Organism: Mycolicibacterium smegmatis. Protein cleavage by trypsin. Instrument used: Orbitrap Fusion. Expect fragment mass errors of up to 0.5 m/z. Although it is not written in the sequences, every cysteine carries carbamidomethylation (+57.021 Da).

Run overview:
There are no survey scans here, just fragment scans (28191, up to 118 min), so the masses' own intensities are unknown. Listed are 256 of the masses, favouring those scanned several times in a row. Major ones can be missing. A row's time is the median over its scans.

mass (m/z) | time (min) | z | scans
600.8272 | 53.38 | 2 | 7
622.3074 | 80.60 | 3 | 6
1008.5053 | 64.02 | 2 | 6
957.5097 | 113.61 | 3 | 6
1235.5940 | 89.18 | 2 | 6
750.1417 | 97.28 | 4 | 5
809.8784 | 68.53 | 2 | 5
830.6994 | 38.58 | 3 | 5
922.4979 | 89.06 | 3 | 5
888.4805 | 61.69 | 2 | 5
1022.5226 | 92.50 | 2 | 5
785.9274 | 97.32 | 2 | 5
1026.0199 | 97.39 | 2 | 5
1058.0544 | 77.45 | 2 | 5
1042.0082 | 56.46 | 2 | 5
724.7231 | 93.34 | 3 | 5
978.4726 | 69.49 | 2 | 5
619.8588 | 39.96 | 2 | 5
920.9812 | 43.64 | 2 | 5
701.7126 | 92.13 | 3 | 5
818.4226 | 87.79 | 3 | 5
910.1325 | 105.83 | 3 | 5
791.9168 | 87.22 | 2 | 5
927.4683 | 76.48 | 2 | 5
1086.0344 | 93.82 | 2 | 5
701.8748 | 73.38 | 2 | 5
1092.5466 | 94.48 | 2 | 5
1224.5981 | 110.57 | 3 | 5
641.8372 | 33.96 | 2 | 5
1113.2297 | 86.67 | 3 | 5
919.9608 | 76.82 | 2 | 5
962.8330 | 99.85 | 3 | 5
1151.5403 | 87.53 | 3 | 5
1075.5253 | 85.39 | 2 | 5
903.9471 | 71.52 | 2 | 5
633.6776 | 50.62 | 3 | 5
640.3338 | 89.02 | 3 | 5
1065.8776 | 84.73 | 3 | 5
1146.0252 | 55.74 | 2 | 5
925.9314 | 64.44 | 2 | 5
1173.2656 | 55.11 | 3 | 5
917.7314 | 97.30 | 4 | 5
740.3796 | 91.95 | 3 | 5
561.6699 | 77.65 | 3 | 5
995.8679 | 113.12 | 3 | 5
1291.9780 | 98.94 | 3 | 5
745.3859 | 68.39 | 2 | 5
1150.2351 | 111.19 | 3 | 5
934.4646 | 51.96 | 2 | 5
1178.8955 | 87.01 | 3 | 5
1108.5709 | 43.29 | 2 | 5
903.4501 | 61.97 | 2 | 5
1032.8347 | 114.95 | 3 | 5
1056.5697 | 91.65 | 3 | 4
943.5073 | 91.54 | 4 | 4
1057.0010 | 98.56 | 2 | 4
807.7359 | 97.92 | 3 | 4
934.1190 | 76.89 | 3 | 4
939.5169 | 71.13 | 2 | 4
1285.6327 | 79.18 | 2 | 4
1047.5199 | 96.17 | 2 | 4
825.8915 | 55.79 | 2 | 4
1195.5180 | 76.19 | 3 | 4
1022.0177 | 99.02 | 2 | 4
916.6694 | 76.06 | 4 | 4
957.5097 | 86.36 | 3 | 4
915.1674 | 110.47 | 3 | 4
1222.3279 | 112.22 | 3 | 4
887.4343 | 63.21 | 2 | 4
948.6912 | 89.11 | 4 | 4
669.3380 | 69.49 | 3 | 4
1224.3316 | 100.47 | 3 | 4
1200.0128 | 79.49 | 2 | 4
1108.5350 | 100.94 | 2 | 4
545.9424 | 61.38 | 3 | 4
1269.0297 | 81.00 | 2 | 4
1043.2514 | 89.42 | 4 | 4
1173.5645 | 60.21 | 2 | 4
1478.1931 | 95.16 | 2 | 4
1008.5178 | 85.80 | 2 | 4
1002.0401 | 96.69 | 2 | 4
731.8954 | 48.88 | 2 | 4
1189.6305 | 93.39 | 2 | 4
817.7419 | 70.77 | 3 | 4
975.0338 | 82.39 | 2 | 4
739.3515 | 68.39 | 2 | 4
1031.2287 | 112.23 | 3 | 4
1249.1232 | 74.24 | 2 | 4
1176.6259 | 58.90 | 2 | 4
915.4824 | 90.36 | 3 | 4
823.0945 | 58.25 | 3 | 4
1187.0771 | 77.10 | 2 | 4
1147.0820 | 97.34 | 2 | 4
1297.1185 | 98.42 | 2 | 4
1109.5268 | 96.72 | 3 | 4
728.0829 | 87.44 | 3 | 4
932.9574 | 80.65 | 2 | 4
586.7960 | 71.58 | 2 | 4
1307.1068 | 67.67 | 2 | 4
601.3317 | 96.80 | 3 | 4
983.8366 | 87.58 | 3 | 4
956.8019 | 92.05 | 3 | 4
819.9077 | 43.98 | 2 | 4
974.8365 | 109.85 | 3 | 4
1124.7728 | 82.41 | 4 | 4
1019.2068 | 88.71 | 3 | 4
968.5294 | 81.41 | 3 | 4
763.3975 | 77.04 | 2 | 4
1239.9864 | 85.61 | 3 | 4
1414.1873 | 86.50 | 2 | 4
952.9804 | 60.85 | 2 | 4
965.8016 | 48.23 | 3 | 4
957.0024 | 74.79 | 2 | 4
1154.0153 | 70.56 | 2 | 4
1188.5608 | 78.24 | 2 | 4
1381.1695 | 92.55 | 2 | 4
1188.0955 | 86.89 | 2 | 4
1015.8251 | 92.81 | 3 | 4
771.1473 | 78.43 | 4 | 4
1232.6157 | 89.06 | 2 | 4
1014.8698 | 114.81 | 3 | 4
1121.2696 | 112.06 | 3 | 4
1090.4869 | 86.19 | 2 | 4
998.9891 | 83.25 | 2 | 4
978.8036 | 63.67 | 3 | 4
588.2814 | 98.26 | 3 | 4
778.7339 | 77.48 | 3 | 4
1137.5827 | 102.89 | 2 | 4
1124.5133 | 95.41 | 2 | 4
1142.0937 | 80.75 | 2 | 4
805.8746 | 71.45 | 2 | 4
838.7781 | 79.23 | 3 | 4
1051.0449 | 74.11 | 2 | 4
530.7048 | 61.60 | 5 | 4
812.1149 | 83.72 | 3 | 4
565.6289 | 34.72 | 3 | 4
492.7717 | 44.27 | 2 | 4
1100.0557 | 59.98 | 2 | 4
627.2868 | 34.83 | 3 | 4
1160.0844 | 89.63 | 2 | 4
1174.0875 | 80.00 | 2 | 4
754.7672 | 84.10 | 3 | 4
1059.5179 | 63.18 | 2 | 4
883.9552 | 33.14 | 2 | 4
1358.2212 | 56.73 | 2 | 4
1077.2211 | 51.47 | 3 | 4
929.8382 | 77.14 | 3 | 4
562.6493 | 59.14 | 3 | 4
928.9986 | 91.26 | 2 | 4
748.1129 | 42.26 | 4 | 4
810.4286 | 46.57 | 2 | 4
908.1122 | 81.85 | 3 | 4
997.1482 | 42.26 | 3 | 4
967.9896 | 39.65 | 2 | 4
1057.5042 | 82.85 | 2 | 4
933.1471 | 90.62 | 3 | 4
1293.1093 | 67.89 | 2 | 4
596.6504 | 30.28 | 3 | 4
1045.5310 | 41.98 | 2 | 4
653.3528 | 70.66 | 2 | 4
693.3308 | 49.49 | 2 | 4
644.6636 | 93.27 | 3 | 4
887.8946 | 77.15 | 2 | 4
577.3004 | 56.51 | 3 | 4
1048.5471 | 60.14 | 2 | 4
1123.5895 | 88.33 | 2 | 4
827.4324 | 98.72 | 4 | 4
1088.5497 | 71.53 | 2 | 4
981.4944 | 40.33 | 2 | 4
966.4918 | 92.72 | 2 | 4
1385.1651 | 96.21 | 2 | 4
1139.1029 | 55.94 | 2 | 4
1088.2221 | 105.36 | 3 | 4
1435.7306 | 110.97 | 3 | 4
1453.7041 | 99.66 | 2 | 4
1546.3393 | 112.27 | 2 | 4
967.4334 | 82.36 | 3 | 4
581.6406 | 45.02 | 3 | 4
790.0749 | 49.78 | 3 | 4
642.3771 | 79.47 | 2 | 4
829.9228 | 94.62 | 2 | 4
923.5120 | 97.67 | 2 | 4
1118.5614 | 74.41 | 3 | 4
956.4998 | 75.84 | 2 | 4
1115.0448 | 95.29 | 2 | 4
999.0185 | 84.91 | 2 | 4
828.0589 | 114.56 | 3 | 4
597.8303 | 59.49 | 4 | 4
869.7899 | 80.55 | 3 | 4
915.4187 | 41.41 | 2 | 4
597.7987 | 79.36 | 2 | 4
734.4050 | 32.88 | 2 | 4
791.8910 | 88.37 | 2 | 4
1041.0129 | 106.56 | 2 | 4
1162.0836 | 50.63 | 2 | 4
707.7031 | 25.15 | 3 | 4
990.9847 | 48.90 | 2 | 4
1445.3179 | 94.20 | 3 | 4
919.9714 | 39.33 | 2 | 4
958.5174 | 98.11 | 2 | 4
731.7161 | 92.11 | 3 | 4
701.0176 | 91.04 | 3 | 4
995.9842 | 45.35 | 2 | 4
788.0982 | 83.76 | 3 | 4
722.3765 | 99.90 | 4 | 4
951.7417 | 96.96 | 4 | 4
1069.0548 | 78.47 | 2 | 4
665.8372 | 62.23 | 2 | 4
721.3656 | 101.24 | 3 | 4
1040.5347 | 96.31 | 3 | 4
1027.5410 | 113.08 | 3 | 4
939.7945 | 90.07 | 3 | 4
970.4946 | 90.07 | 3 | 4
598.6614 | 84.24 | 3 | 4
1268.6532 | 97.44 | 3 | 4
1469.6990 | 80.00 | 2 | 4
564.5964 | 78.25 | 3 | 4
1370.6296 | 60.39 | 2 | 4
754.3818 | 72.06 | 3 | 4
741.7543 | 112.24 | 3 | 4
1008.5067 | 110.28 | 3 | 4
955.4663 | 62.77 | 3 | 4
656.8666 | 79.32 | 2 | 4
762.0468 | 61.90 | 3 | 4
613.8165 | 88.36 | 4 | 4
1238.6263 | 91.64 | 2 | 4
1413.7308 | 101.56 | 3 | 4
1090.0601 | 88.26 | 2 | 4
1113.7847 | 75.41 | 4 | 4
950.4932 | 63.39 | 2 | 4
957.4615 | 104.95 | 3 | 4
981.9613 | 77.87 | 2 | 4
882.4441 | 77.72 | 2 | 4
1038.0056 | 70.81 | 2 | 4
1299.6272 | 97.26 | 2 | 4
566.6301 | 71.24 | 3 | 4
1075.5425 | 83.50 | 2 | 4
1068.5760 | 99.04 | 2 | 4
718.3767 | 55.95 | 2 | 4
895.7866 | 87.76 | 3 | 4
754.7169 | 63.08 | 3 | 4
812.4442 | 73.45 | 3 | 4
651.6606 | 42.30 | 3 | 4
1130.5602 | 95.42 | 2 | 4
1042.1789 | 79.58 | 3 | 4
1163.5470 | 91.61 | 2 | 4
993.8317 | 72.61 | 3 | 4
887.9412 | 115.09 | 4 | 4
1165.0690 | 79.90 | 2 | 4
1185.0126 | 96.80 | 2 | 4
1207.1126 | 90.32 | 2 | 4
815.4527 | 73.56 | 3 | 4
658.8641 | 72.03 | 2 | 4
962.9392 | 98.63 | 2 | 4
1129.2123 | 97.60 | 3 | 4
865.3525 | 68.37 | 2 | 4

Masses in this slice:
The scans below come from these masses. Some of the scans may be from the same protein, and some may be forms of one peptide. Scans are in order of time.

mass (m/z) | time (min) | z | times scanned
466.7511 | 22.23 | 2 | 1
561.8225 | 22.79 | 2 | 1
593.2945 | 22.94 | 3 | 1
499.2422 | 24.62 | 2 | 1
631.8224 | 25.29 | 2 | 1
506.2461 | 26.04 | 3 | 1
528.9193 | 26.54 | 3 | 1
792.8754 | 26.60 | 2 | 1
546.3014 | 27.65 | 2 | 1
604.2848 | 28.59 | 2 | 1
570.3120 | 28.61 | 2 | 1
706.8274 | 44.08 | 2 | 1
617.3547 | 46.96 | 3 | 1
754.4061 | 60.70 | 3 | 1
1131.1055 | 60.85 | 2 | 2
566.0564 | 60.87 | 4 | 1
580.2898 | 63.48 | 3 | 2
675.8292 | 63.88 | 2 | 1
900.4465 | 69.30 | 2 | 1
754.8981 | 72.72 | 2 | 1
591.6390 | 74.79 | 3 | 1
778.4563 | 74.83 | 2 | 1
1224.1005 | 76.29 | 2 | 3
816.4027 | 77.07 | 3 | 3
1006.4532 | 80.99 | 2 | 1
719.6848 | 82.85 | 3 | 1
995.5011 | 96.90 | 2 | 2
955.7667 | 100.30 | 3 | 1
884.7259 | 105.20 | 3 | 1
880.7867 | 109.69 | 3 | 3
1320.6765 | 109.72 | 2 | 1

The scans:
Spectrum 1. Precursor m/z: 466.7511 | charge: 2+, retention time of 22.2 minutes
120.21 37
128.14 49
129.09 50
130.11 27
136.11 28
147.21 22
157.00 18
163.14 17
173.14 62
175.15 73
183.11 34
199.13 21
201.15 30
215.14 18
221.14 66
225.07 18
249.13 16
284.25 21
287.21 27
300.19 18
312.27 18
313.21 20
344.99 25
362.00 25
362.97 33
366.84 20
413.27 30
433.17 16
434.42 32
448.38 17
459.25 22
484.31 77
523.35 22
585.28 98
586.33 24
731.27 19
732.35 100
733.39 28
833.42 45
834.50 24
Top hit: VTFTATHR
Confidence: 0.99
Competing matches: none
From: Lipid/polyisoprenoid-binding YceI-like domain-containing protein (MSMEI_0096, I7FCG1)
Marked peaks: y6+ at 732.35, y5+ at 585.28, y4+ at 484.31, y1+ at 175.15, a2+ at 173.14, y7+ at 833.42, immonium F at 120.21, b2-H2O+ at 183.11, y3+ at 413.27, b2+ at 201.15, y6+ isotope at 733.39, y5+ isotope at 586.33, y7+ isotope at 834.50, y6++ at 366.84, y2+ at 312.27

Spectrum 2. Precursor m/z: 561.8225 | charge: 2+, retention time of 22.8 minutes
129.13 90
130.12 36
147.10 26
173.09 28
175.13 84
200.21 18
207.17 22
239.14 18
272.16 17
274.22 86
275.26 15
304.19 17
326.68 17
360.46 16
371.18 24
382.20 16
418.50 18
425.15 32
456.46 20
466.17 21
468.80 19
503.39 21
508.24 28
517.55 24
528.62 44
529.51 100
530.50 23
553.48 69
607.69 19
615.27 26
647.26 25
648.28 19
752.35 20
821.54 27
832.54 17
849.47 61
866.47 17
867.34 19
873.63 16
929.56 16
Top hit: VRDHVLEVR
Confidence: 0.99
Competing matches: none
From: Lipid/polyisoprenoid-binding YceI-like domain-containing protein (MSMEI_0096, I7FCG1)
Marked peaks: y2+ at 274.22, y1+ at 175.13, b7+ at 849.47, b7++ or y7-H2O++ at 425.15, b4+ at 508.24, y5+ at 615.27, b3+ at 371.18, y6+ at 752.35, y7+ at 867.34, b2-NH3+ at 239.14, b5++ at 304.19

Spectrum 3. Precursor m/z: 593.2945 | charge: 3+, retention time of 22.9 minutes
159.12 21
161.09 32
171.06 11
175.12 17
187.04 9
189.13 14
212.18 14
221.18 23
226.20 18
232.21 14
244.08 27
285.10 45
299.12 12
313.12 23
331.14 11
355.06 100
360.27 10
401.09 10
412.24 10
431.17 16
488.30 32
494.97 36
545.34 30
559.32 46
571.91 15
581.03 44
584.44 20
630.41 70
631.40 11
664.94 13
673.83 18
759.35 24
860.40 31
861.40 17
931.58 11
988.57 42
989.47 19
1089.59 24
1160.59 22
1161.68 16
Top hit: TSNESVATGATEAAGAGKR
Confidence: 0.99
Competing matches: none
From: Phosphoribosyl isomerase A (priA, I7G8S0)
Marked peaks: y7+ at 630.41, y6+ at 559.32, b3-H2O+ at 285.10, y13++ at 581.03, y11+ at 988.57, y11++ at 494.97, a2+ at 161.09, y5+ at 488.30, y9+ at 860.40, y12++ at 545.34, y12+ at 1089.59, y8+ at 759.35, y13+ at 1160.59, y11+ isotope at 989.47, y15++ at 673.83, y1+ at 175.12, y9+ isotope at 861.40, y13+ isotope at 1161.68, y4+ or y9++ at 431.17, y13-H2O++ at 571.91, b2+ at 189.13, y15-H2O++ at 664.94, b2-H2O+ at 171.06, y7+ isotope at 631.40, y10+ at 931.58, y3+ at 360.27

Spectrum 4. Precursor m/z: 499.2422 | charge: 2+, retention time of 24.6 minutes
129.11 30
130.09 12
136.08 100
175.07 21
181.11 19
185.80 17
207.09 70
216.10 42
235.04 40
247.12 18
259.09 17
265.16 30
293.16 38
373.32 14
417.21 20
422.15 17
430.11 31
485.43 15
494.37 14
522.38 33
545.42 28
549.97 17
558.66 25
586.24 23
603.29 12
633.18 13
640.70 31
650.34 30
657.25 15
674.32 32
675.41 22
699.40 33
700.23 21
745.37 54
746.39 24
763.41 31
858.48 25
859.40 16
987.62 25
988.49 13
Top hit: AYLQEM[Oxidation]AR
Confidence: 0.99
Competing matches: none
From: Amino acid aldolase or racemase-like protein (D-serine dehydratase) (MSMEI_3698, I7G3L7)
Marked peaks: immonium Y at 136.08, a2+ at 207.09, b2+ at 235.04, y4+ at 522.38, y6+ at 763.41, y5+ at 650.34, y1+ at 175.07, y6-H2O++ at 373.32

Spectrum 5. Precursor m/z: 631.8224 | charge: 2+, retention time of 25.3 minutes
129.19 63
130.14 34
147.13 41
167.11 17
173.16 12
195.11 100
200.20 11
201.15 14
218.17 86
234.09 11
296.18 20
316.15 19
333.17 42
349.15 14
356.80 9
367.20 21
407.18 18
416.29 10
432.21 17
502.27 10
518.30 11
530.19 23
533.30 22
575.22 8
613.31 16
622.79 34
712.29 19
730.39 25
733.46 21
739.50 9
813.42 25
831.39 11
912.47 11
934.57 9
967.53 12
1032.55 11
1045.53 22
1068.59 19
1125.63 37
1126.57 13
Top hit: HGTAYTVTVDAK
Confidence: 0.99
Competing matches: none
From: Riboflavin biosynthesis protein RibBA (ribAB, I7GAE8)
Marked peaks: b2+ at 195.11, y2+ at 218.17, y1-H2O+ at 129.19, y3+ at 333.17, y1+ at 147.13, y11+ at 1125.63, parent-H2O++ at 622.79, b8-H2O+ at 813.42, b7+ at 730.39, b5+ at 530.19, y5+ at 533.30, b10+ at 1045.53, y7+ at 733.46, b4+ at 367.20, b3+ at 296.18, b7-H2O+ at 712.29, y10+ at 1068.59, y3-NH3+ or b6++ at 316.15, a2+ at 167.11, y4+ at 432.21, b6-H2O+ at 613.31, y2-NH3+ at 201.15, b4-H2O+ at 349.15, y11+ isotope at 1126.57, y9+ at 967.53, b9-H2O+ at 912.47, y2-H2O+ at 200.20, b8+ at 831.39, a5+ at 502.27, b8++ at 416.29

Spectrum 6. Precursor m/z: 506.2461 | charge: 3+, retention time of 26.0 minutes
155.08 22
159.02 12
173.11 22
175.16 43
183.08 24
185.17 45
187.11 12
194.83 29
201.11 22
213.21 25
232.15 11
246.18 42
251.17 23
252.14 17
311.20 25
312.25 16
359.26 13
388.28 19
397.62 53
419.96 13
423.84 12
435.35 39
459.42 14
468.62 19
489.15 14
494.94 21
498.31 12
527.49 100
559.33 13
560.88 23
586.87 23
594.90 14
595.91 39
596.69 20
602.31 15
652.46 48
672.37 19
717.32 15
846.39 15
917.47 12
Top hit: EAQAEAAEDLKDAR
Confidence: 0.99
Competing matches: none
From: IF2 family translation initiation factor (MSMEI_1908, I7FA18)
Marked peaks: y1+ at 175.16, y2+ at 246.18, b3-H2O+ at 311.20, b2-H2O+ at 183.08, b2+ at 201.11, a2+ at 173.11, y9++ at 494.94, y6+ at 717.32, y5+ at 602.31, y7+ at 846.39, y8++ at 459.42, y4+ at 489.15, y11++ at 594.90, y6++ at 359.26, y10++ at 559.33, y8+ at 917.47, y7++ at 423.84

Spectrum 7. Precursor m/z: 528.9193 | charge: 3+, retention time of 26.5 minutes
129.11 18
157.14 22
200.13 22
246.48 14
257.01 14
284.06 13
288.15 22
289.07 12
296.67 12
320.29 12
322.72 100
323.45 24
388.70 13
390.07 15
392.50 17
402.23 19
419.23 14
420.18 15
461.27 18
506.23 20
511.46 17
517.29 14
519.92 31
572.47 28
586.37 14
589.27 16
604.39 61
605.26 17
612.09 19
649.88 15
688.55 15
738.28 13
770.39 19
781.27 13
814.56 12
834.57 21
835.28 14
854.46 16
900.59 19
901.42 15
Top hit: RYVSVDGGM[Oxidation]SDNIR
Confidence: 0.99
Competing matches: none
From: Diaminopimelate decarboxylase (lysA, Q9X5M1)
Marked peaks: y5+ at 604.39, y2+ at 288.15, b4+ at 506.23, y3+ at 402.23, a1+ at 129.11, b3+ at 419.23, y4+ at 517.29, b2+ at 320.29

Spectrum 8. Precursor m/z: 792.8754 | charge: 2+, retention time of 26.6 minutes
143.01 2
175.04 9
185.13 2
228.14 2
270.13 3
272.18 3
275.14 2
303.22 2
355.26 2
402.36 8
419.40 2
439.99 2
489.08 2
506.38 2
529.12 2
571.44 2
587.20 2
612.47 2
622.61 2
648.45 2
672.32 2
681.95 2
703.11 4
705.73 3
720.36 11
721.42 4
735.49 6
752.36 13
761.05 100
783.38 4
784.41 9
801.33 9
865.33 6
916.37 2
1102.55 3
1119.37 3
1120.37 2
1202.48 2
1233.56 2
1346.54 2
Top hit: RYVSVDGGM[Oxidation]SDNIR
Confidence: 0.90
Competing matches: none
From: Diaminopimelate decarboxylase (lysA, Q9X5M1)
Marked peaks: b6+ at 720.36, y1+ at 175.04, y3+ or b3-NH3+ at 402.36, y8+ at 865.33, b6+ isotope at 721.42, b6-NH3+ at 703.11, y2-H2O+ at 270.13, b3+ at 419.40, b2-NH3+ at 303.22

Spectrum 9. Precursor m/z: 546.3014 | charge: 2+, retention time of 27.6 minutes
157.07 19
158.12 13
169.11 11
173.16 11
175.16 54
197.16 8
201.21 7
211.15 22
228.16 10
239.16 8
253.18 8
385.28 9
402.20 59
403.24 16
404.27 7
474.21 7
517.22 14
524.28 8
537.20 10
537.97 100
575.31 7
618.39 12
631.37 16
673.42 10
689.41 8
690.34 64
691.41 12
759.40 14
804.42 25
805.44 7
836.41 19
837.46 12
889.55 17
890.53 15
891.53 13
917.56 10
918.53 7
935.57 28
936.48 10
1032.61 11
Top hit: RVFATDNLR
Confidence: 0.99
Competing matches: none
From: Diaminopimelate decarboxylase (lysA, Q9X5M1)
Marked peaks: b6+ at 690.34, y3+ at 402.20, y1+ at 175.16, y8+ at 935.57, b7+ at 804.42, y7+ at 836.41, y1-H2O+ at 157.07, b3+ at 403.24, y4+ at 517.22, y7+ isotope at 837.46, y5+ at 618.39, b6+ isotope at 691.41, y8+ isotope at 936.48, b6-NH3+ at 673.42, a2+ at 228.16, b8+ at 917.56, parent-H2O++ at 537.20, b3-H2O+ at 385.28, b2-NH3+ at 239.16, y6+ at 689.41, b4+ at 474.21, b7+ isotope at 805.44, b5+ at 575.31

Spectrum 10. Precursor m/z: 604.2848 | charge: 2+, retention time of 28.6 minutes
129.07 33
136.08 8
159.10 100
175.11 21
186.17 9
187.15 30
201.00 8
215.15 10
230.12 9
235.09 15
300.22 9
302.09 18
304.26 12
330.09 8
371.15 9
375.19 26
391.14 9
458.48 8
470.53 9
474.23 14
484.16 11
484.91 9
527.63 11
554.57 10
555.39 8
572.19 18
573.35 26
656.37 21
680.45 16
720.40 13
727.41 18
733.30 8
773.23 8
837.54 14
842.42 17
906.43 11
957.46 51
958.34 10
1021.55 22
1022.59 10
Top hit: SVDDAM[Oxidation]VVAER
Confidence: 0.99
Competing matches: none
From: Amino acid aldolase or racemase-like protein (D-serine dehydratase) (MSMEI_3698, I7G3L7)
Marked peaks: a2+ at 159.10, b2+ at 187.15, y3+ at 375.19, y5+ at 573.35, y9+ at 1021.55, y1+ at 175.11, b3+ at 302.09, y4+ at 474.23, y6+ at 720.40, y2+ at 304.26, y8+ at 906.43, y9+ isotope at 1022.59

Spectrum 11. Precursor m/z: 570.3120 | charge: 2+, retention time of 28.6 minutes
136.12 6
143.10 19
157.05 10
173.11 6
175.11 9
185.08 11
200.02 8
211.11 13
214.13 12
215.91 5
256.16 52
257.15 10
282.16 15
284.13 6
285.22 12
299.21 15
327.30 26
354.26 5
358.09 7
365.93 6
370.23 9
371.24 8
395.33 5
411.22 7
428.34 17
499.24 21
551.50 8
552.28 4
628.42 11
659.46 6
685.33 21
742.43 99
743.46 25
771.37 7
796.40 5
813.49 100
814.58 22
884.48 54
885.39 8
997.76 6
Top hit: AALAAGGEAGPVR
Confidence: 0.99
Competing matches: none
From: Fimbrial assembly protein FimA (MSMEG_1680, A0QT18)
Marked peaks: y9+ at 813.49, y8+ at 742.43, y10+ at 884.48, b3+ at 256.16, b4+ at 327.30, y8+ isotope at 743.46, y9+ isotope at 814.58, y7+ at 685.33, y5+ at 499.24, b2+ at 143.10, y4+ at 428.34, a4+ at 299.21, y6+ at 628.42, y1-H2O+ at 157.05, y1+ at 175.11, a5+ at 370.23, y3+ at 371.24, y10+ isotope at 885.39, y4-NH3+ at 411.22, y9-NH3+ at 796.40, y3-NH3+ at 354.26

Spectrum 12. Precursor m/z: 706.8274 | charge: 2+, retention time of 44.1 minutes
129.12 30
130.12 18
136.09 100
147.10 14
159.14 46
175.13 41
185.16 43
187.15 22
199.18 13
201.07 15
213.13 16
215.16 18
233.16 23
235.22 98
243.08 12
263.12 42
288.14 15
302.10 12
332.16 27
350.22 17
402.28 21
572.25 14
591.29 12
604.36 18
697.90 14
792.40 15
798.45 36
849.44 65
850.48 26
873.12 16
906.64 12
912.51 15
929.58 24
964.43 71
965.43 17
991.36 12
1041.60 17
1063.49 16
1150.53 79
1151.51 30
Relative to scan 7, the neutral mass is about 172.10 Da lighter. The peaks in common include that scan's y2+, y3+ and y5+.
Top hit: YVSVDGGMSDNIR
Confidence: 0.99
Competing matches: none
From: Diaminopimelate decarboxylase (lysA, Q9X5M1)
Marked peaks: a2+ at 235.22, y11+ at 1150.53, y9+ at 964.43, y8+ at 849.44, b2+ at 263.12, y1+ at 175.13, y11+ isotope at 1151.51, b3-H2O+ at 332.16, y8+ isotope at 850.48, y3+ at 402.28, y5+ at 604.36, b3+ at 350.22, y9+ isotope at 965.43, y10+ at 1063.49, y7+ at 792.40, y2+ at 288.14, parent-H2O++ at 697.90

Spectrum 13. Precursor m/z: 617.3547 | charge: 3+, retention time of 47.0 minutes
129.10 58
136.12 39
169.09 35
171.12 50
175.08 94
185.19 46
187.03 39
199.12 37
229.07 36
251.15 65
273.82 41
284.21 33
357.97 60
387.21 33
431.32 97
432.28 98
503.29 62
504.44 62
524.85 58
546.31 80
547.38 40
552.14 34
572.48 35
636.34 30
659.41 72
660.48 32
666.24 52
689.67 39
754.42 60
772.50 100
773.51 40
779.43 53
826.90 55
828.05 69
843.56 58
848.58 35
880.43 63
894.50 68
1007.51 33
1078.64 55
Top hit: VVSRPEPELALLDAGKR
Confidence: 0.99
Competing matches: none
From: Amino acid aldolase or racemase-like protein (D-serine dehydratase) (MSMEI_3698, I7G3L7)
Marked peaks: y7+ at 772.50, y4+ at 431.32, y1+ at 175.08, y5+ at 546.31, y6+ at 659.41, b8+ at 894.50, b9++ at 504.44, y8+ at 843.56, b10+ at 1078.64, y15++ at 826.90, a2+ at 171.12, y5++ at 273.82, y7+ isotope at 773.51, b2+ at 199.12, b9+ at 1007.51, y6+ isotope at 660.48

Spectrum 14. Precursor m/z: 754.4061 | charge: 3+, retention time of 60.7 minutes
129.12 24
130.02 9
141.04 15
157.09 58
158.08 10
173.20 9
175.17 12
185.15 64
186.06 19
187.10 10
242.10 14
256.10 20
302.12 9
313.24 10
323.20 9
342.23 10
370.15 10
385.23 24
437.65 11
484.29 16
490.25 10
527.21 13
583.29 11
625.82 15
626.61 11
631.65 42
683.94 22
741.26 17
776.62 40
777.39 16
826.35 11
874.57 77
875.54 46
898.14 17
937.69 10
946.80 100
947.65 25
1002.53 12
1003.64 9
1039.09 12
Top hit: ALANPGSVADDFTKPGHVVPLR
Confidence: 0.99
Competing matches: none
From: Riboflavin biosynthesis protein RibBA (ribAB, I7GAE8)
Marked peaks: y18++ at 946.80, y8+ at 874.57, b2+ at 185.15, a2+ or y1-H2O+ at 157.09, y8+ isotope at 875.54, y18+++ at 631.65, y14++ at 776.62, y3+ at 385.23, b3+ at 256.10, y13++ at 741.26, y17++ at 898.14, y4+ at 484.29, y11++ at 625.82, y20++ at 1039.09, y1+ at 175.17, y9+ at 1002.53, y5+ at 583.29, y8++ at 437.65, y15++ at 826.35, b4+ at 370.15, a4+ at 342.23, y18-H2O++ at 937.69

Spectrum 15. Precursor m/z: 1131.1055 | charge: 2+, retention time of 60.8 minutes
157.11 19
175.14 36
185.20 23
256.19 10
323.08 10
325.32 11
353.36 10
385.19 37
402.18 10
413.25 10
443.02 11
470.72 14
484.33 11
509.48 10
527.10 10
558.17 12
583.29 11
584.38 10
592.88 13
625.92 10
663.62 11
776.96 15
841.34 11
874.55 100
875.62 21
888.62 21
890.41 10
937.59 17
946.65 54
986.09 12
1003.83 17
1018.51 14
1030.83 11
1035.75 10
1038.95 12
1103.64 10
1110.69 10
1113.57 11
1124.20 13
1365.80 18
Same neutral mass as scan 14, in a different charge state and at about the same time. Recurring here: that scan's b2+, b3+, y1+, y3+, y4+, y8+, y11++ and y18++.
Top hit: ALANPGSVADDFTKPGHVVPLR
Confidence: 0.99
Competing matches: none
From: Riboflavin biosynthesis protein RibBA (ribAB, I7GAE8)
Marked peaks: y8+ at 874.55, y18++ at 946.65, y3+ at 385.19, y1+ at 175.14, b2+ at 185.20, y8+ isotope at 875.62, a2+ or y1-H2O+ at 157.11, y12+ at 1365.80, y19++ at 1003.83, y18-H2O++ at 937.59, y5+ or a7+ at 583.29, y4+ at 484.33, y10+ at 1103.64, b3+ at 256.19, y11++ at 625.92

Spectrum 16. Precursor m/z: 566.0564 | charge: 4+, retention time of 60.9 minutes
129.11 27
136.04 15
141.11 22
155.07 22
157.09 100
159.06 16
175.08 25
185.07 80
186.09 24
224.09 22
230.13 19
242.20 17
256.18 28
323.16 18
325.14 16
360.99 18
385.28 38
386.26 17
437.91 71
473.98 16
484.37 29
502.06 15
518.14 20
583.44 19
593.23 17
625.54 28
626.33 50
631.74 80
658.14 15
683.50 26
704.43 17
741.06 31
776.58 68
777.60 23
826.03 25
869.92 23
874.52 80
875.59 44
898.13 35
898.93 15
The same neutral mass as scan 14, in a different charge state and at about the same time. Recurring here: that scan's y5+, y8+, y8++, y13++, y14++, y15++, y17++ and y18+++.
Top hit: ALANPGSVADDFTKPGHVVPLR
Confidence: 0.99
Competing matches: none
From: Riboflavin biosynthesis protein RibBA (ribAB, I7GAE8)
Marked peaks: y1-H2O+ or a2+ at 157.09, b2+ at 185.07, y18+++ at 631.74, y8+ at 874.52, y8++ at 437.91, y14++ at 776.58, y11++ or b19+++ at 626.33, y8+ isotope at 875.59, y3+ at 385.28, y17++ at 898.13, y13++ at 741.06, y4+ at 484.37, b3+ at 256.18, y12++ at 683.50, y1+ at 175.08, y15++ at 826.03, y16++ at 869.92, y14+++ at 518.14, y5+ at 583.44, y6++ at 360.99, y9++ at 502.06

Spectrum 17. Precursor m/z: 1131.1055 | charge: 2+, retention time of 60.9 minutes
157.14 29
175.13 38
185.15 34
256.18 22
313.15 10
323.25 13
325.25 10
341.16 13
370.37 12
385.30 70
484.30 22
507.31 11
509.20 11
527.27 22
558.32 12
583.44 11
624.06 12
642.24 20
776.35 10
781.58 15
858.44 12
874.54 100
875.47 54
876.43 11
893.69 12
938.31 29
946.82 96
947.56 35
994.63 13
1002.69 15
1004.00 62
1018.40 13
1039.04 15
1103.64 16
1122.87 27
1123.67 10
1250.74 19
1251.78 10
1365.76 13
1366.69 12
Same precursor as scan 15 and at about the same time. Recurring here: that scan's y1+, y3+, y4+, y8+, y10+, y12+, y18++ and y19++.
Top hit: ALANPGSVADDFTKPGHVVPLR
Confidence: 0.99
Competing matches: none
From: Riboflavin biosynthesis protein RibBA (ribAB, I7GAE8)
Marked peaks: y8+ at 874.54, y18++ at 946.82, y3+ at 385.30, y19++ at 1004.00, y8+ isotope at 875.47, y1+ at 175.13, b2+ at 185.15, a2+ or y1-H2O+ at 157.14, y4+ at 484.30, b3+ at 256.18, y11+ at 1250.74, y10+ at 1103.64, b9+ at 781.58, y9+ at 1002.69, y20++ at 1039.04, y12+ at 1365.76, b4+ at 370.37, y12+ isotope at 1366.69, y5+ at 583.44, b6-NH3+ at 507.31, y11+ isotope at 1251.78, y14++ at 776.35

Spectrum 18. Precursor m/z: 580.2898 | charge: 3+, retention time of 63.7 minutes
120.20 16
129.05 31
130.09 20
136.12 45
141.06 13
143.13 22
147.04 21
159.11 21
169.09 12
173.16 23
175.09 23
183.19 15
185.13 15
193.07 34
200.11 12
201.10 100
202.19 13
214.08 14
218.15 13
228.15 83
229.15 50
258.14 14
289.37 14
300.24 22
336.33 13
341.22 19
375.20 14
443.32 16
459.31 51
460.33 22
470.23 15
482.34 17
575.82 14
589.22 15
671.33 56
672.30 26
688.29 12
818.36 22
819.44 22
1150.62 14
Top hit: DIAAAFGGGQYVHYAAK
Confidence: 0.99
Competing matches: none
From: Diaminopimelate decarboxylase (lysA, Q9X5M1)
Marked peaks: a2+ at 201.10, y6-NH3+ at 671.33, immonium Y at 136.12, y1-H2O+ at 129.05, y6-NH3+ isotope at 672.30, b3+ at 300.24, y1+ at 147.04, immonium F at 120.20, y5+ or b6+ at 589.22, y11++ or b12++ at 575.82, y11+ or b12+ at 1150.62, y3+ at 289.37, y2+ at 218.15, y6+ at 688.29, y2-H2O+ at 200.11

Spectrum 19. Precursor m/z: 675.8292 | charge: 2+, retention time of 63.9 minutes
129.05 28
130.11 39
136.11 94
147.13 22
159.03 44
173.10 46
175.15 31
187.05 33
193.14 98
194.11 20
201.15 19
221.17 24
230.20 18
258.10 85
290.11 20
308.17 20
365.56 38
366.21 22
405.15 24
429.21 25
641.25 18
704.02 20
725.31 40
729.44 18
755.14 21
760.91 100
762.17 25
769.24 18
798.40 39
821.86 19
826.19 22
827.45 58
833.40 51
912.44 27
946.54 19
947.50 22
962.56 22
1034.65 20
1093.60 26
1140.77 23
Top hit: AWFLAM[Oxidation]EGPANK
Confidence: 0.99
Competing matches: none
From: Uncharacterized protein (MSMEG_4476, A0R0R1)
Marked peaks: b2+ at 258.10, y8+ at 833.40, immonium W at 159.03, y1-NH3+ at 130.11, y1-H2O+ at 129.05, y10+ at 1093.60, y4+ at 429.21, b3+ at 405.15, y1+ at 147.13, y6++ at 308.17, y9+ at 946.54, a2+ at 230.20

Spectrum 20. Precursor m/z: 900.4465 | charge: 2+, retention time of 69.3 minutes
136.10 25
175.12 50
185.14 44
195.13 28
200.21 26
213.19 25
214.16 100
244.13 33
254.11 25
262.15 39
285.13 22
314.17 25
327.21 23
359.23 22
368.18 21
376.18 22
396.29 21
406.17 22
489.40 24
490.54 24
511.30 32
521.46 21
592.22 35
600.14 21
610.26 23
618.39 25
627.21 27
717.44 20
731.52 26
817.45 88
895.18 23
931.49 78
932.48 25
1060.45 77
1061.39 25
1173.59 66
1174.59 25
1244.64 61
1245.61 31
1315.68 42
Top hit: VNIGTAALENPQWCAR
Confidence: 0.99
Competing matches: none
From: Phosphoribosyl isomerase A (priA, I7G8S0)
Marked peaks: b2+ at 214.16, y6+ at 817.45, y7+ at 931.49, y8+ at 1060.45, y9+ at 1173.59, y10+ at 1244.64, y1+ at 175.12, y11+ at 1315.68, y4+ at 592.22, y10+ isotope at 1245.61, y7+ isotope at 932.48, y9+ isotope at 1174.59, y8+ isotope at 1061.39, b7-NH3+ at 610.26, b3+ at 327.21, y3+ at 406.17

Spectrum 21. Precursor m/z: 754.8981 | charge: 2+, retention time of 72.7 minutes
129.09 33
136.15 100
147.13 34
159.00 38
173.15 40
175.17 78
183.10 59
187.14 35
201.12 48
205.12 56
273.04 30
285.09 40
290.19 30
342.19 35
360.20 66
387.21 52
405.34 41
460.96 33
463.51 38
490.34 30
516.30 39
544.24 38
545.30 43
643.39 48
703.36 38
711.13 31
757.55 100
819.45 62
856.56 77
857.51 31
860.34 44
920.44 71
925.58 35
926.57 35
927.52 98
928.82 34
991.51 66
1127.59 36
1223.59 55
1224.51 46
Top hit: FGLSLATGAAM[Oxidation]NAIR
Confidence: 0.90
Competing matches: none
From: Diaminopimelate decarboxylase (lysA, Q9X5M1)
Marked peaks: y1+ at 175.17, y9+ at 920.44, y10+ at 991.51, y8+ at 819.45, b2+ at 205.12, b4-H2O+ at 387.21, b4+ at 405.34, b2-H2O+ at 187.14, y9++ at 460.96, a5+ at 490.34, a3+ at 290.19

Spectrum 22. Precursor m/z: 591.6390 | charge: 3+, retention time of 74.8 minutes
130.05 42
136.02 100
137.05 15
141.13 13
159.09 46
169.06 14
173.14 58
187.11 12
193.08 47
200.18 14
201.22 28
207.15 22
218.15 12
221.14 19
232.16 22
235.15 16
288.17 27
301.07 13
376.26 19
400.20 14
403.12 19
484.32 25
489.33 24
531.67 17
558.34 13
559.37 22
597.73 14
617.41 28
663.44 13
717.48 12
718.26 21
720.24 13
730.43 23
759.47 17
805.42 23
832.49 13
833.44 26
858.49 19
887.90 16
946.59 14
Top hit: TDAPVIASGGVSSLDDLR
Confidence: 0.90
Competing matches: none
From: Phosphoribosyl isomerase A (priA, I7G8S0)
Marked peaks: b4++ at 193.08, y2+ or b3+ at 288.17, b5+ at 484.32, y7+ at 805.42, y6+ at 718.26, y3+ at 403.12

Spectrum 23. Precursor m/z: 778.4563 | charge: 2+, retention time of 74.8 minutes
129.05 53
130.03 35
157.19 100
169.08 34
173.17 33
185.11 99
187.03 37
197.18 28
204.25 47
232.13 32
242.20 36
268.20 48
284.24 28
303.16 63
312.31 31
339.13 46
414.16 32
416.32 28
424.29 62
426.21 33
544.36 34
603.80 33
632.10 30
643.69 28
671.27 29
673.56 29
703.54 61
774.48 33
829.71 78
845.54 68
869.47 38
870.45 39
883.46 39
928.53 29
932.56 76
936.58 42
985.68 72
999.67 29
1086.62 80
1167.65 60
Top hit: AIATLTGVGVEGAIVGK
Confidence: 0.98
Competing matches: none
From: Phosphoribosyl isomerase A (priA, I7G8S0)
Marked peaks: a2+ at 157.19, b2+ at 185.11, y12+ at 1086.62, y9+ at 829.71, y11+ at 985.68, y3+ at 303.16, y1-H2O+ at 129.05, y2+ at 204.25, b4-H2O+ at 339.13, b10+ at 883.46, y6+ at 544.36, y7+ at 673.56, y10+ at 928.53, y4+ at 416.32

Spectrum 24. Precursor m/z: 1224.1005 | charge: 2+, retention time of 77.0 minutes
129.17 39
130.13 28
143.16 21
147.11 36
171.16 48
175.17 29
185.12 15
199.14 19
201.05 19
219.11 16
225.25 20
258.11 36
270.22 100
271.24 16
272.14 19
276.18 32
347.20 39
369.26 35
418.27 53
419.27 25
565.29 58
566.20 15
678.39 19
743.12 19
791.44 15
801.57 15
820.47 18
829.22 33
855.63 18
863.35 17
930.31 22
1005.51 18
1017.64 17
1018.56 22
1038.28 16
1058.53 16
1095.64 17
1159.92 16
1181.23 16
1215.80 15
Top hit: AVVVIDDEDRENEGDLIFAAEK
Confidence: 0.99
Competing matches: none
From: Riboflavin biosynthesis protein RibBA (ribAB, I7GAE8)
Marked peaks: b3+ at 270.22, y5+ at 565.29, y4+ at 418.27, b2+ at 171.16, y3+ at 347.20, y1-H2O+ at 129.17, y1+ at 147.11, y2-H2O+ at 258.11, b4+ at 369.26, b15++ at 829.22, y2+ at 276.18, a2+ at 143.16, b13++ at 743.12, y6+ at 678.39, b10-NH3+ at 1095.64, y5+ isotope at 566.20, y7+ at 791.44

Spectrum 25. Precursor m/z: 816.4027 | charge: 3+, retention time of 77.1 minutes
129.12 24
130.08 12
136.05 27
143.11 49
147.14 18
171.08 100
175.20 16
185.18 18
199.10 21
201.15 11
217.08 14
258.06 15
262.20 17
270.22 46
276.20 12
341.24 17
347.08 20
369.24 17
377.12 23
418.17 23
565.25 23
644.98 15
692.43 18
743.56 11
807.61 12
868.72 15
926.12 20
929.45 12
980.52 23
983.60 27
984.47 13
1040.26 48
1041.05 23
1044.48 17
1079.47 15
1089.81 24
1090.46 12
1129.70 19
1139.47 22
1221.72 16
The same neutral mass as scan 24, at another charge and at about the same time. The peaks in common include scan 24's b2+, b3+, b4+, y1+, y2+, y3+, y4+ and y5+.
Top hit: AVVVIDDEDRENEGDLIFAAEK
Confidence: 0.99
Competing matches: none
From: Riboflavin biosynthesis protein RibBA (ribAB, I7GAE8)
Marked peaks: b2+ at 171.08, a2+ at 143.11, y18++ at 1040.26, b3+ at 270.22, y17++ at 983.60, y1-H2O+ at 129.12, y19++ at 1089.81, y5+ at 565.25, y4+ at 418.17, y20++ at 1139.47, y16++ at 926.12, y3+ at 347.08, b4++ at 185.18, y1+ at 147.14, a4+ at 341.24, b4+ at 369.24, y2-H2O+ at 258.06, y15++ at 868.72, y2+ at 276.20

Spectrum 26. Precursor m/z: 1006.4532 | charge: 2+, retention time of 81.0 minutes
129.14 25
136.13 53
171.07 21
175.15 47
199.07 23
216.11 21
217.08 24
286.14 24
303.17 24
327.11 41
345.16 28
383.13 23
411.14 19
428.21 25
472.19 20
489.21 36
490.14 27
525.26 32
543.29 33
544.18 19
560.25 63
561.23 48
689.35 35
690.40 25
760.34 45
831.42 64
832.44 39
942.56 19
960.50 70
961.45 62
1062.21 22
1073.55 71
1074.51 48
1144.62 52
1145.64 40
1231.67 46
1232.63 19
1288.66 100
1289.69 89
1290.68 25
Top hit: AGSETDYGSAIEAAEAWQR
Confidence: 0.99
Competing matches: none
From: Phosphoribosyl isomerase A (priA, I7G8S0)
Marked peaks: y12+ at 1288.66, y12+ isotope at 1289.69, y9+ at 1073.55, y8+ at 960.50, y7+ at 831.42, y4+ at 560.25, immonium Y at 136.13, y10+ at 1144.62, y9+ isotope at 1074.51, y1+ at 175.15, y11+ at 1231.67, y6+ at 760.34, b4-H2O+ at 327.11, y10+ isotope at 1145.64, y7+ isotope at 832.44, y3+ at 489.21, y5+ at 689.35, b6-H2O+ or y4-NH3+ at 543.29, b4+ at 345.16, b5-H2O+ at 428.21, b2+ at 129.14, y2+ at 303.17, y2-NH3+ at 286.14, b3-NH3+ at 199.07, b3+ at 216.11, y3-NH3+ at 472.19, y11+ isotope at 1232.63, y17++ at 942.56

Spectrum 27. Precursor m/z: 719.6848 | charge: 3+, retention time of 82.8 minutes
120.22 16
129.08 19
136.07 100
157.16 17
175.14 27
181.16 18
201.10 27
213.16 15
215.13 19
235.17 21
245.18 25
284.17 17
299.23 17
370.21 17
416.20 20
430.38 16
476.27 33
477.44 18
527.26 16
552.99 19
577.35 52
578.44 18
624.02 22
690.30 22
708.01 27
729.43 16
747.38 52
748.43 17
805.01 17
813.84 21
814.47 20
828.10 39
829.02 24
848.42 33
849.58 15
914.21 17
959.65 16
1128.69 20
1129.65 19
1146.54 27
Top hit: AGAYVIHDDGFYTGITPFGR
Confidence: 0.90
Competing matches: none
From: Amino acid aldolase or racemase-like protein (D-serine dehydratase) (MSMEI_3698, I7G3L7)
Marked peaks: immonium Y at 136.07, y5+ at 577.35, y7+ at 747.38, y8+ or y15++ at 848.42, y4+ at 476.27, b11+ at 1146.54, y1+ at 175.14, y6+ or y19-H2O+++ at 690.30, b2+ at 129.08, y2-NH3+ at 215.13, y5+ isotope at 578.44, y1-H2O+ at 157.16, y7+ isotope at 748.43, y7-H2O+ at 729.43, immonium F at 120.22

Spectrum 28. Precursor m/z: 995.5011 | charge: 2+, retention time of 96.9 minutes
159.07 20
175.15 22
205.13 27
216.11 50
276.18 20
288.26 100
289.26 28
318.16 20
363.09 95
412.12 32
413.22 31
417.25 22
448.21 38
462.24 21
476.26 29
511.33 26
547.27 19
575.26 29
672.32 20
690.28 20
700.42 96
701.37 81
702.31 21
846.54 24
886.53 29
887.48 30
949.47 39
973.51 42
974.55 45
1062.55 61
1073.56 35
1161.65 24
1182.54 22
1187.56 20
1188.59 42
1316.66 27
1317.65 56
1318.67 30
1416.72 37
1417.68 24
Top hit: SAGM[Oxidation]IVVEDVSWPVTDLR
Confidence: 0.99
Competing matches: none
From: Fimbrial assembly protein FimA (MSMEG_1680, A0QT18)
Marked peaks: y2+ at 288.26, y6+ at 700.42, b4+ at 363.09, b3+ at 216.11, y8+ at 973.51, a5+ at 448.21, b6+ at 575.26, y7+ at 886.53, b5+ at 476.26, y11+ at 1316.66, y1+ at 175.15, y10+ at 1187.56, a6+ at 547.27

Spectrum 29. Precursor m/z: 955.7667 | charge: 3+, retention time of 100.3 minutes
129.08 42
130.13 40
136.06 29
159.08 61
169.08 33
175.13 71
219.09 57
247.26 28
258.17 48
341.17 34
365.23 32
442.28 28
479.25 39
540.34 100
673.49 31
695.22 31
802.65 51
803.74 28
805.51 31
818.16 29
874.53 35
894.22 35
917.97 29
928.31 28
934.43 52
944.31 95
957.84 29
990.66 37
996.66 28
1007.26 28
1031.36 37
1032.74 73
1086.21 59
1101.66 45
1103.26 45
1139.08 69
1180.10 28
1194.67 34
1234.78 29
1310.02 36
Top hit: GRGWETDGGDLWEVLDRLDSEGCSR
Confidence: 0.90
Competing matches: none
From: Phosphoribosyl isomerase A (priA, I7G8S0)
Marked peaks: y9++ at 540.34, y18++ at 1032.74, y1+ at 175.13, immonium W at 159.08, b19++ at 1086.21, y4+ at 479.25, b10+ at 1031.36, b16++ at 894.22, y10+ at 1194.67, y6+ at 695.22, y15++ at 917.97, b3++ at 136.06

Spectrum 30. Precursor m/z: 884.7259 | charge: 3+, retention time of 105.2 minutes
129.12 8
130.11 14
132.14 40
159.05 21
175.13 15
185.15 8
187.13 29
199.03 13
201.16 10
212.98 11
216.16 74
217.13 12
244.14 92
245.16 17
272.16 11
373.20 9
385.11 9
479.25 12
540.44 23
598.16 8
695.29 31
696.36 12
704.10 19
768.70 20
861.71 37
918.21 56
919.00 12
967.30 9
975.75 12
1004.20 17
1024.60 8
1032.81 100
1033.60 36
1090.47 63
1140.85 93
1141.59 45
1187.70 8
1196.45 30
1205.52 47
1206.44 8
Against scan 29, this peptide measures about 213.12 Da lighter. The peaks in common include that scan's y1+, y4+, y6+, y9++, y15++ and y18++.
Top hit: GWETDGGDLWEVLDRLDSEGCSR
Confidence: 0.99
Competing matches: none
From: Phosphoribosyl isomerase A (priA, I7G8S0)
Marked peaks: y18++ at 1032.81, y20++ at 1140.85, b2+ at 244.14, a2+ at 216.16, y19++ at 1090.47, y15++ at 918.21, y21++ at 1205.52, y14++ at 861.71, y6+ at 695.29, b21++ at 1196.45, b3++ at 187.13, y9++ at 540.44, immonium W at 159.05, y13++ at 768.70, y12++ at 704.10, y17++ at 1004.20, y1+ at 175.13, y4+ at 479.25, y16++ at 975.75, y6+ isotope at 696.36, b3+ at 373.20, y10++ at 598.16

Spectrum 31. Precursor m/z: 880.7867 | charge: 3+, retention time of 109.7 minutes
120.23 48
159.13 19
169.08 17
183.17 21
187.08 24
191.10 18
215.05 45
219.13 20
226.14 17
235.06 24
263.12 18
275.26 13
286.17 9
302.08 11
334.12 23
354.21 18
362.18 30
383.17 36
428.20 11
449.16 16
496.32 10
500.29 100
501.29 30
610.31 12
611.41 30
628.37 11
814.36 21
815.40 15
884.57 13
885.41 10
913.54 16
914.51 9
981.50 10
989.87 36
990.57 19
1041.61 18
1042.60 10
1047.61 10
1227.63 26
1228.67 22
Top hit: VDFADDPIGDLAALWQVWQPQKK
Confidence: 0.99
Competing matches: none
From: Fimbrial assembly protein FimA (MSMEG_1680, A0QT18)
Marked peaks: y4+ at 500.29, immonium F at 120.23, b2+ at 215.05, y17++ at 989.87, b3+ at 362.18, y4+ isotope at 501.29, y5-NH3+ at 611.41, y9+ at 1227.63, a2+ at 187.08, a3+ at 334.12, y9+ isotope at 1228.67, y6+ at 814.36, immonium W at 159.13, y8+ at 1041.61, y7+ at 913.54, y2+ at 275.26, y15++ at 884.57, y5-H2O+ at 610.31, y5+ at 628.37, y8+ isotope at 1042.60, y7+ isotope at 914.51

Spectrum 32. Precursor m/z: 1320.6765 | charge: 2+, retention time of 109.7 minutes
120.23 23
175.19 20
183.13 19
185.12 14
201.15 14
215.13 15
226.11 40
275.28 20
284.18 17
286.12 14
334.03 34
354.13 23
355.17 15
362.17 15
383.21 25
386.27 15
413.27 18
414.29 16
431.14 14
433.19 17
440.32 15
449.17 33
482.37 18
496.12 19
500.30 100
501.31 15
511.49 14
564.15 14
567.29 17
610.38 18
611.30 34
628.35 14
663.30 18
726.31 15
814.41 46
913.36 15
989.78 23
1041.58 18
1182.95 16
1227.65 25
Same neutral mass as scan 31, at another charge and at about the same time. Shared peaks include that scan's b3+, y2+, y4+, y5+, y6+, y8+, y9+ and y17++.
Top hit: VDFADDPIGDLAALWQVWQPQKK
Confidence: 0.99
Competing matches: none
From: Fimbrial assembly protein FimA (MSMEG_1680, A0QT18)
Marked peaks: y4+ at 500.30, y6+ at 814.41, a3+ at 334.03, y5-NH3+ at 611.30, y9+ at 1227.65, y17++ at 989.78, y2+ at 275.28, y8+ at 1041.58, y5-H2O+ at 610.38, y4-H2O+ at 482.37, b6+ at 663.30, b4+ at 433.19, y3-NH3+ at 386.27, y4+ isotope at 501.31, b3+ at 362.17, b9-NH3+ or y7+ at 913.36, b2+ at 215.13, y5+ at 628.35

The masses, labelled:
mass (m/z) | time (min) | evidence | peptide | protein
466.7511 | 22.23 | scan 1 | VTFTATHR | Lipid/polyisoprenoid-binding YceI-like domain-containing protein (I7FCG1)
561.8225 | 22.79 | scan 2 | VRDHVLEVR | Lipid/polyisoprenoid-binding YceI-like domain-containing protein (I7FCG1)
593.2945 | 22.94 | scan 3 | TSNESVATGATEAAGAGKR | priA
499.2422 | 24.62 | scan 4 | AYLQEM[Oxidation]AR | Amino acid aldolase or racemase-like protein (D-serine dehydratase) (I7G3L7)
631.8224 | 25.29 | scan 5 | HGTAYTVTVDAK | ribAB
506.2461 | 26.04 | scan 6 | EAQAEAAEDLKDAR | IF2 family translation initiation factor (I7FA18)
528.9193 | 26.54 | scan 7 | RYVSVDGGM[Oxidation]SDNIR | lysA
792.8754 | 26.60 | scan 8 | RYVSVDGGM[Oxidation]SDNIR | lysA
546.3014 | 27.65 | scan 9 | RVFATDNLR | lysA
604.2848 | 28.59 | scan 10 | SVDDAM[Oxidation]VVAER | Amino acid aldolase or racemase-like protein (D-serine dehydratase) (I7G3L7)
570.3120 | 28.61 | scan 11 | AALAAGGEAGPVR | Fimbrial assembly protein FimA (A0QT18)
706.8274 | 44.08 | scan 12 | YVSVDGGMSDNIR | lysA
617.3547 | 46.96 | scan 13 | VVSRPEPELALLDAGKR | Amino acid aldolase or racemase-like protein (D-serine dehydratase) (I7G3L7)
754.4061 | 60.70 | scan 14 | ALANPGSVADDFTKPGHVVPLR | ribAB
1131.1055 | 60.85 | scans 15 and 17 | ALANPGSVADDFTKPGHVVPLR | ribAB
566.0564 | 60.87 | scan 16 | ALANPGSVADDFTKPGHVVPLR | ribAB
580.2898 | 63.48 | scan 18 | DIAAAFGGGQYVHYAAK | lysA
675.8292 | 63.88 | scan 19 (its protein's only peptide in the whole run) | AWFLAM[Oxidation]EGPANK | Uncharacterized protein (A0R0R1) (rests on one peptide)
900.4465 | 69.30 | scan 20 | VNIGTAALENPQWCAR | priA
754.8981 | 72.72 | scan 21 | FGLSLATGAAM[Oxidation]NAIR | lysA
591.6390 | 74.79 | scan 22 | TDAPVIASGGVSSLDDLR | priA
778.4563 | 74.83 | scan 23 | AIATLTGVGVEGAIVGK | priA
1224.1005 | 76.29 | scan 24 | AVVVIDDEDRENEGDLIFAAEK | ribAB
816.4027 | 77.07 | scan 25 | AVVVIDDEDRENEGDLIFAAEK | ribAB
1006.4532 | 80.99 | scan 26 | AGSETDYGSAIEAAEAWQR | priA
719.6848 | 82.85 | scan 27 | AGAYVIHDDGFYTGITPFGR | Amino acid aldolase or racemase-like protein (D-serine dehydratase) (I7G3L7)
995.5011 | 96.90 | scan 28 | SAGM[Oxidation]IVVEDVSWPVTDLR | Fimbrial assembly protein FimA (A0QT18)
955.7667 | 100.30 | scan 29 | GRGWETDGGDLWEVLDRLDSEGCSR | priA
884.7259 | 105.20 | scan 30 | GWETDGGDLWEVLDRLDSEGCSR | priA
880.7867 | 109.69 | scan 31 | VDFADDPIGDLAALWQVWQPQKK | Fimbrial assembly protein FimA (A0QT18)
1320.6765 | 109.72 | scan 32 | VDFADDPIGDLAALWQVWQPQKK | Fimbrial assembly protein FimA (A0QT18)

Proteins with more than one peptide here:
- Scans 1 and 2: 2 peptides of Lipid/polyisoprenoid-binding YceI-like domain-containing protein (MSMEI_0096, I7FCG1). These scans cover residues 138-146 and 183-190 of its 193 residues.
- Scans 3, 20, 22, 23, 26, 29 and 30: 7 peptides of Phosphoribosyl isomerase A (priA, I7G8S0). These scans cover residues 2-20, 43-61, 119-134, 161-185 and 212-246 of its 264 residues.
- Scans 4, 10, 13 and 27: 4 peptides of Amino acid aldolase or racemase-like protein (D-serine dehydratase) (MSMEI_3698, I7G3L7). These scans cover residues 231-241, 274-281, 329-348 and 365-381 of its 472 residues.
- Scans 5, 14, 15, 16, 17, 24 and 25: 3 peptides of Riboflavin biosynthesis protein RibBA (ribAB, I7GAE8). These scans cover residues 19-40, 82-93 and 111-132 of its 439 residues.
- Scans 7, 8, 9, 12, 18 and 21: 5 peptides of Diaminopimelate decarboxylase (lysA, Q9X5M1). These scans cover residues 81-97, 208-231 and 356-369 of its 474 residues.
- Scans 11, 28, 31 and 32: 3 peptides of Fimbrial assembly protein FimA (MSMEG_1680, A0QT18). These scans cover residues 150-203 of its 224 residues.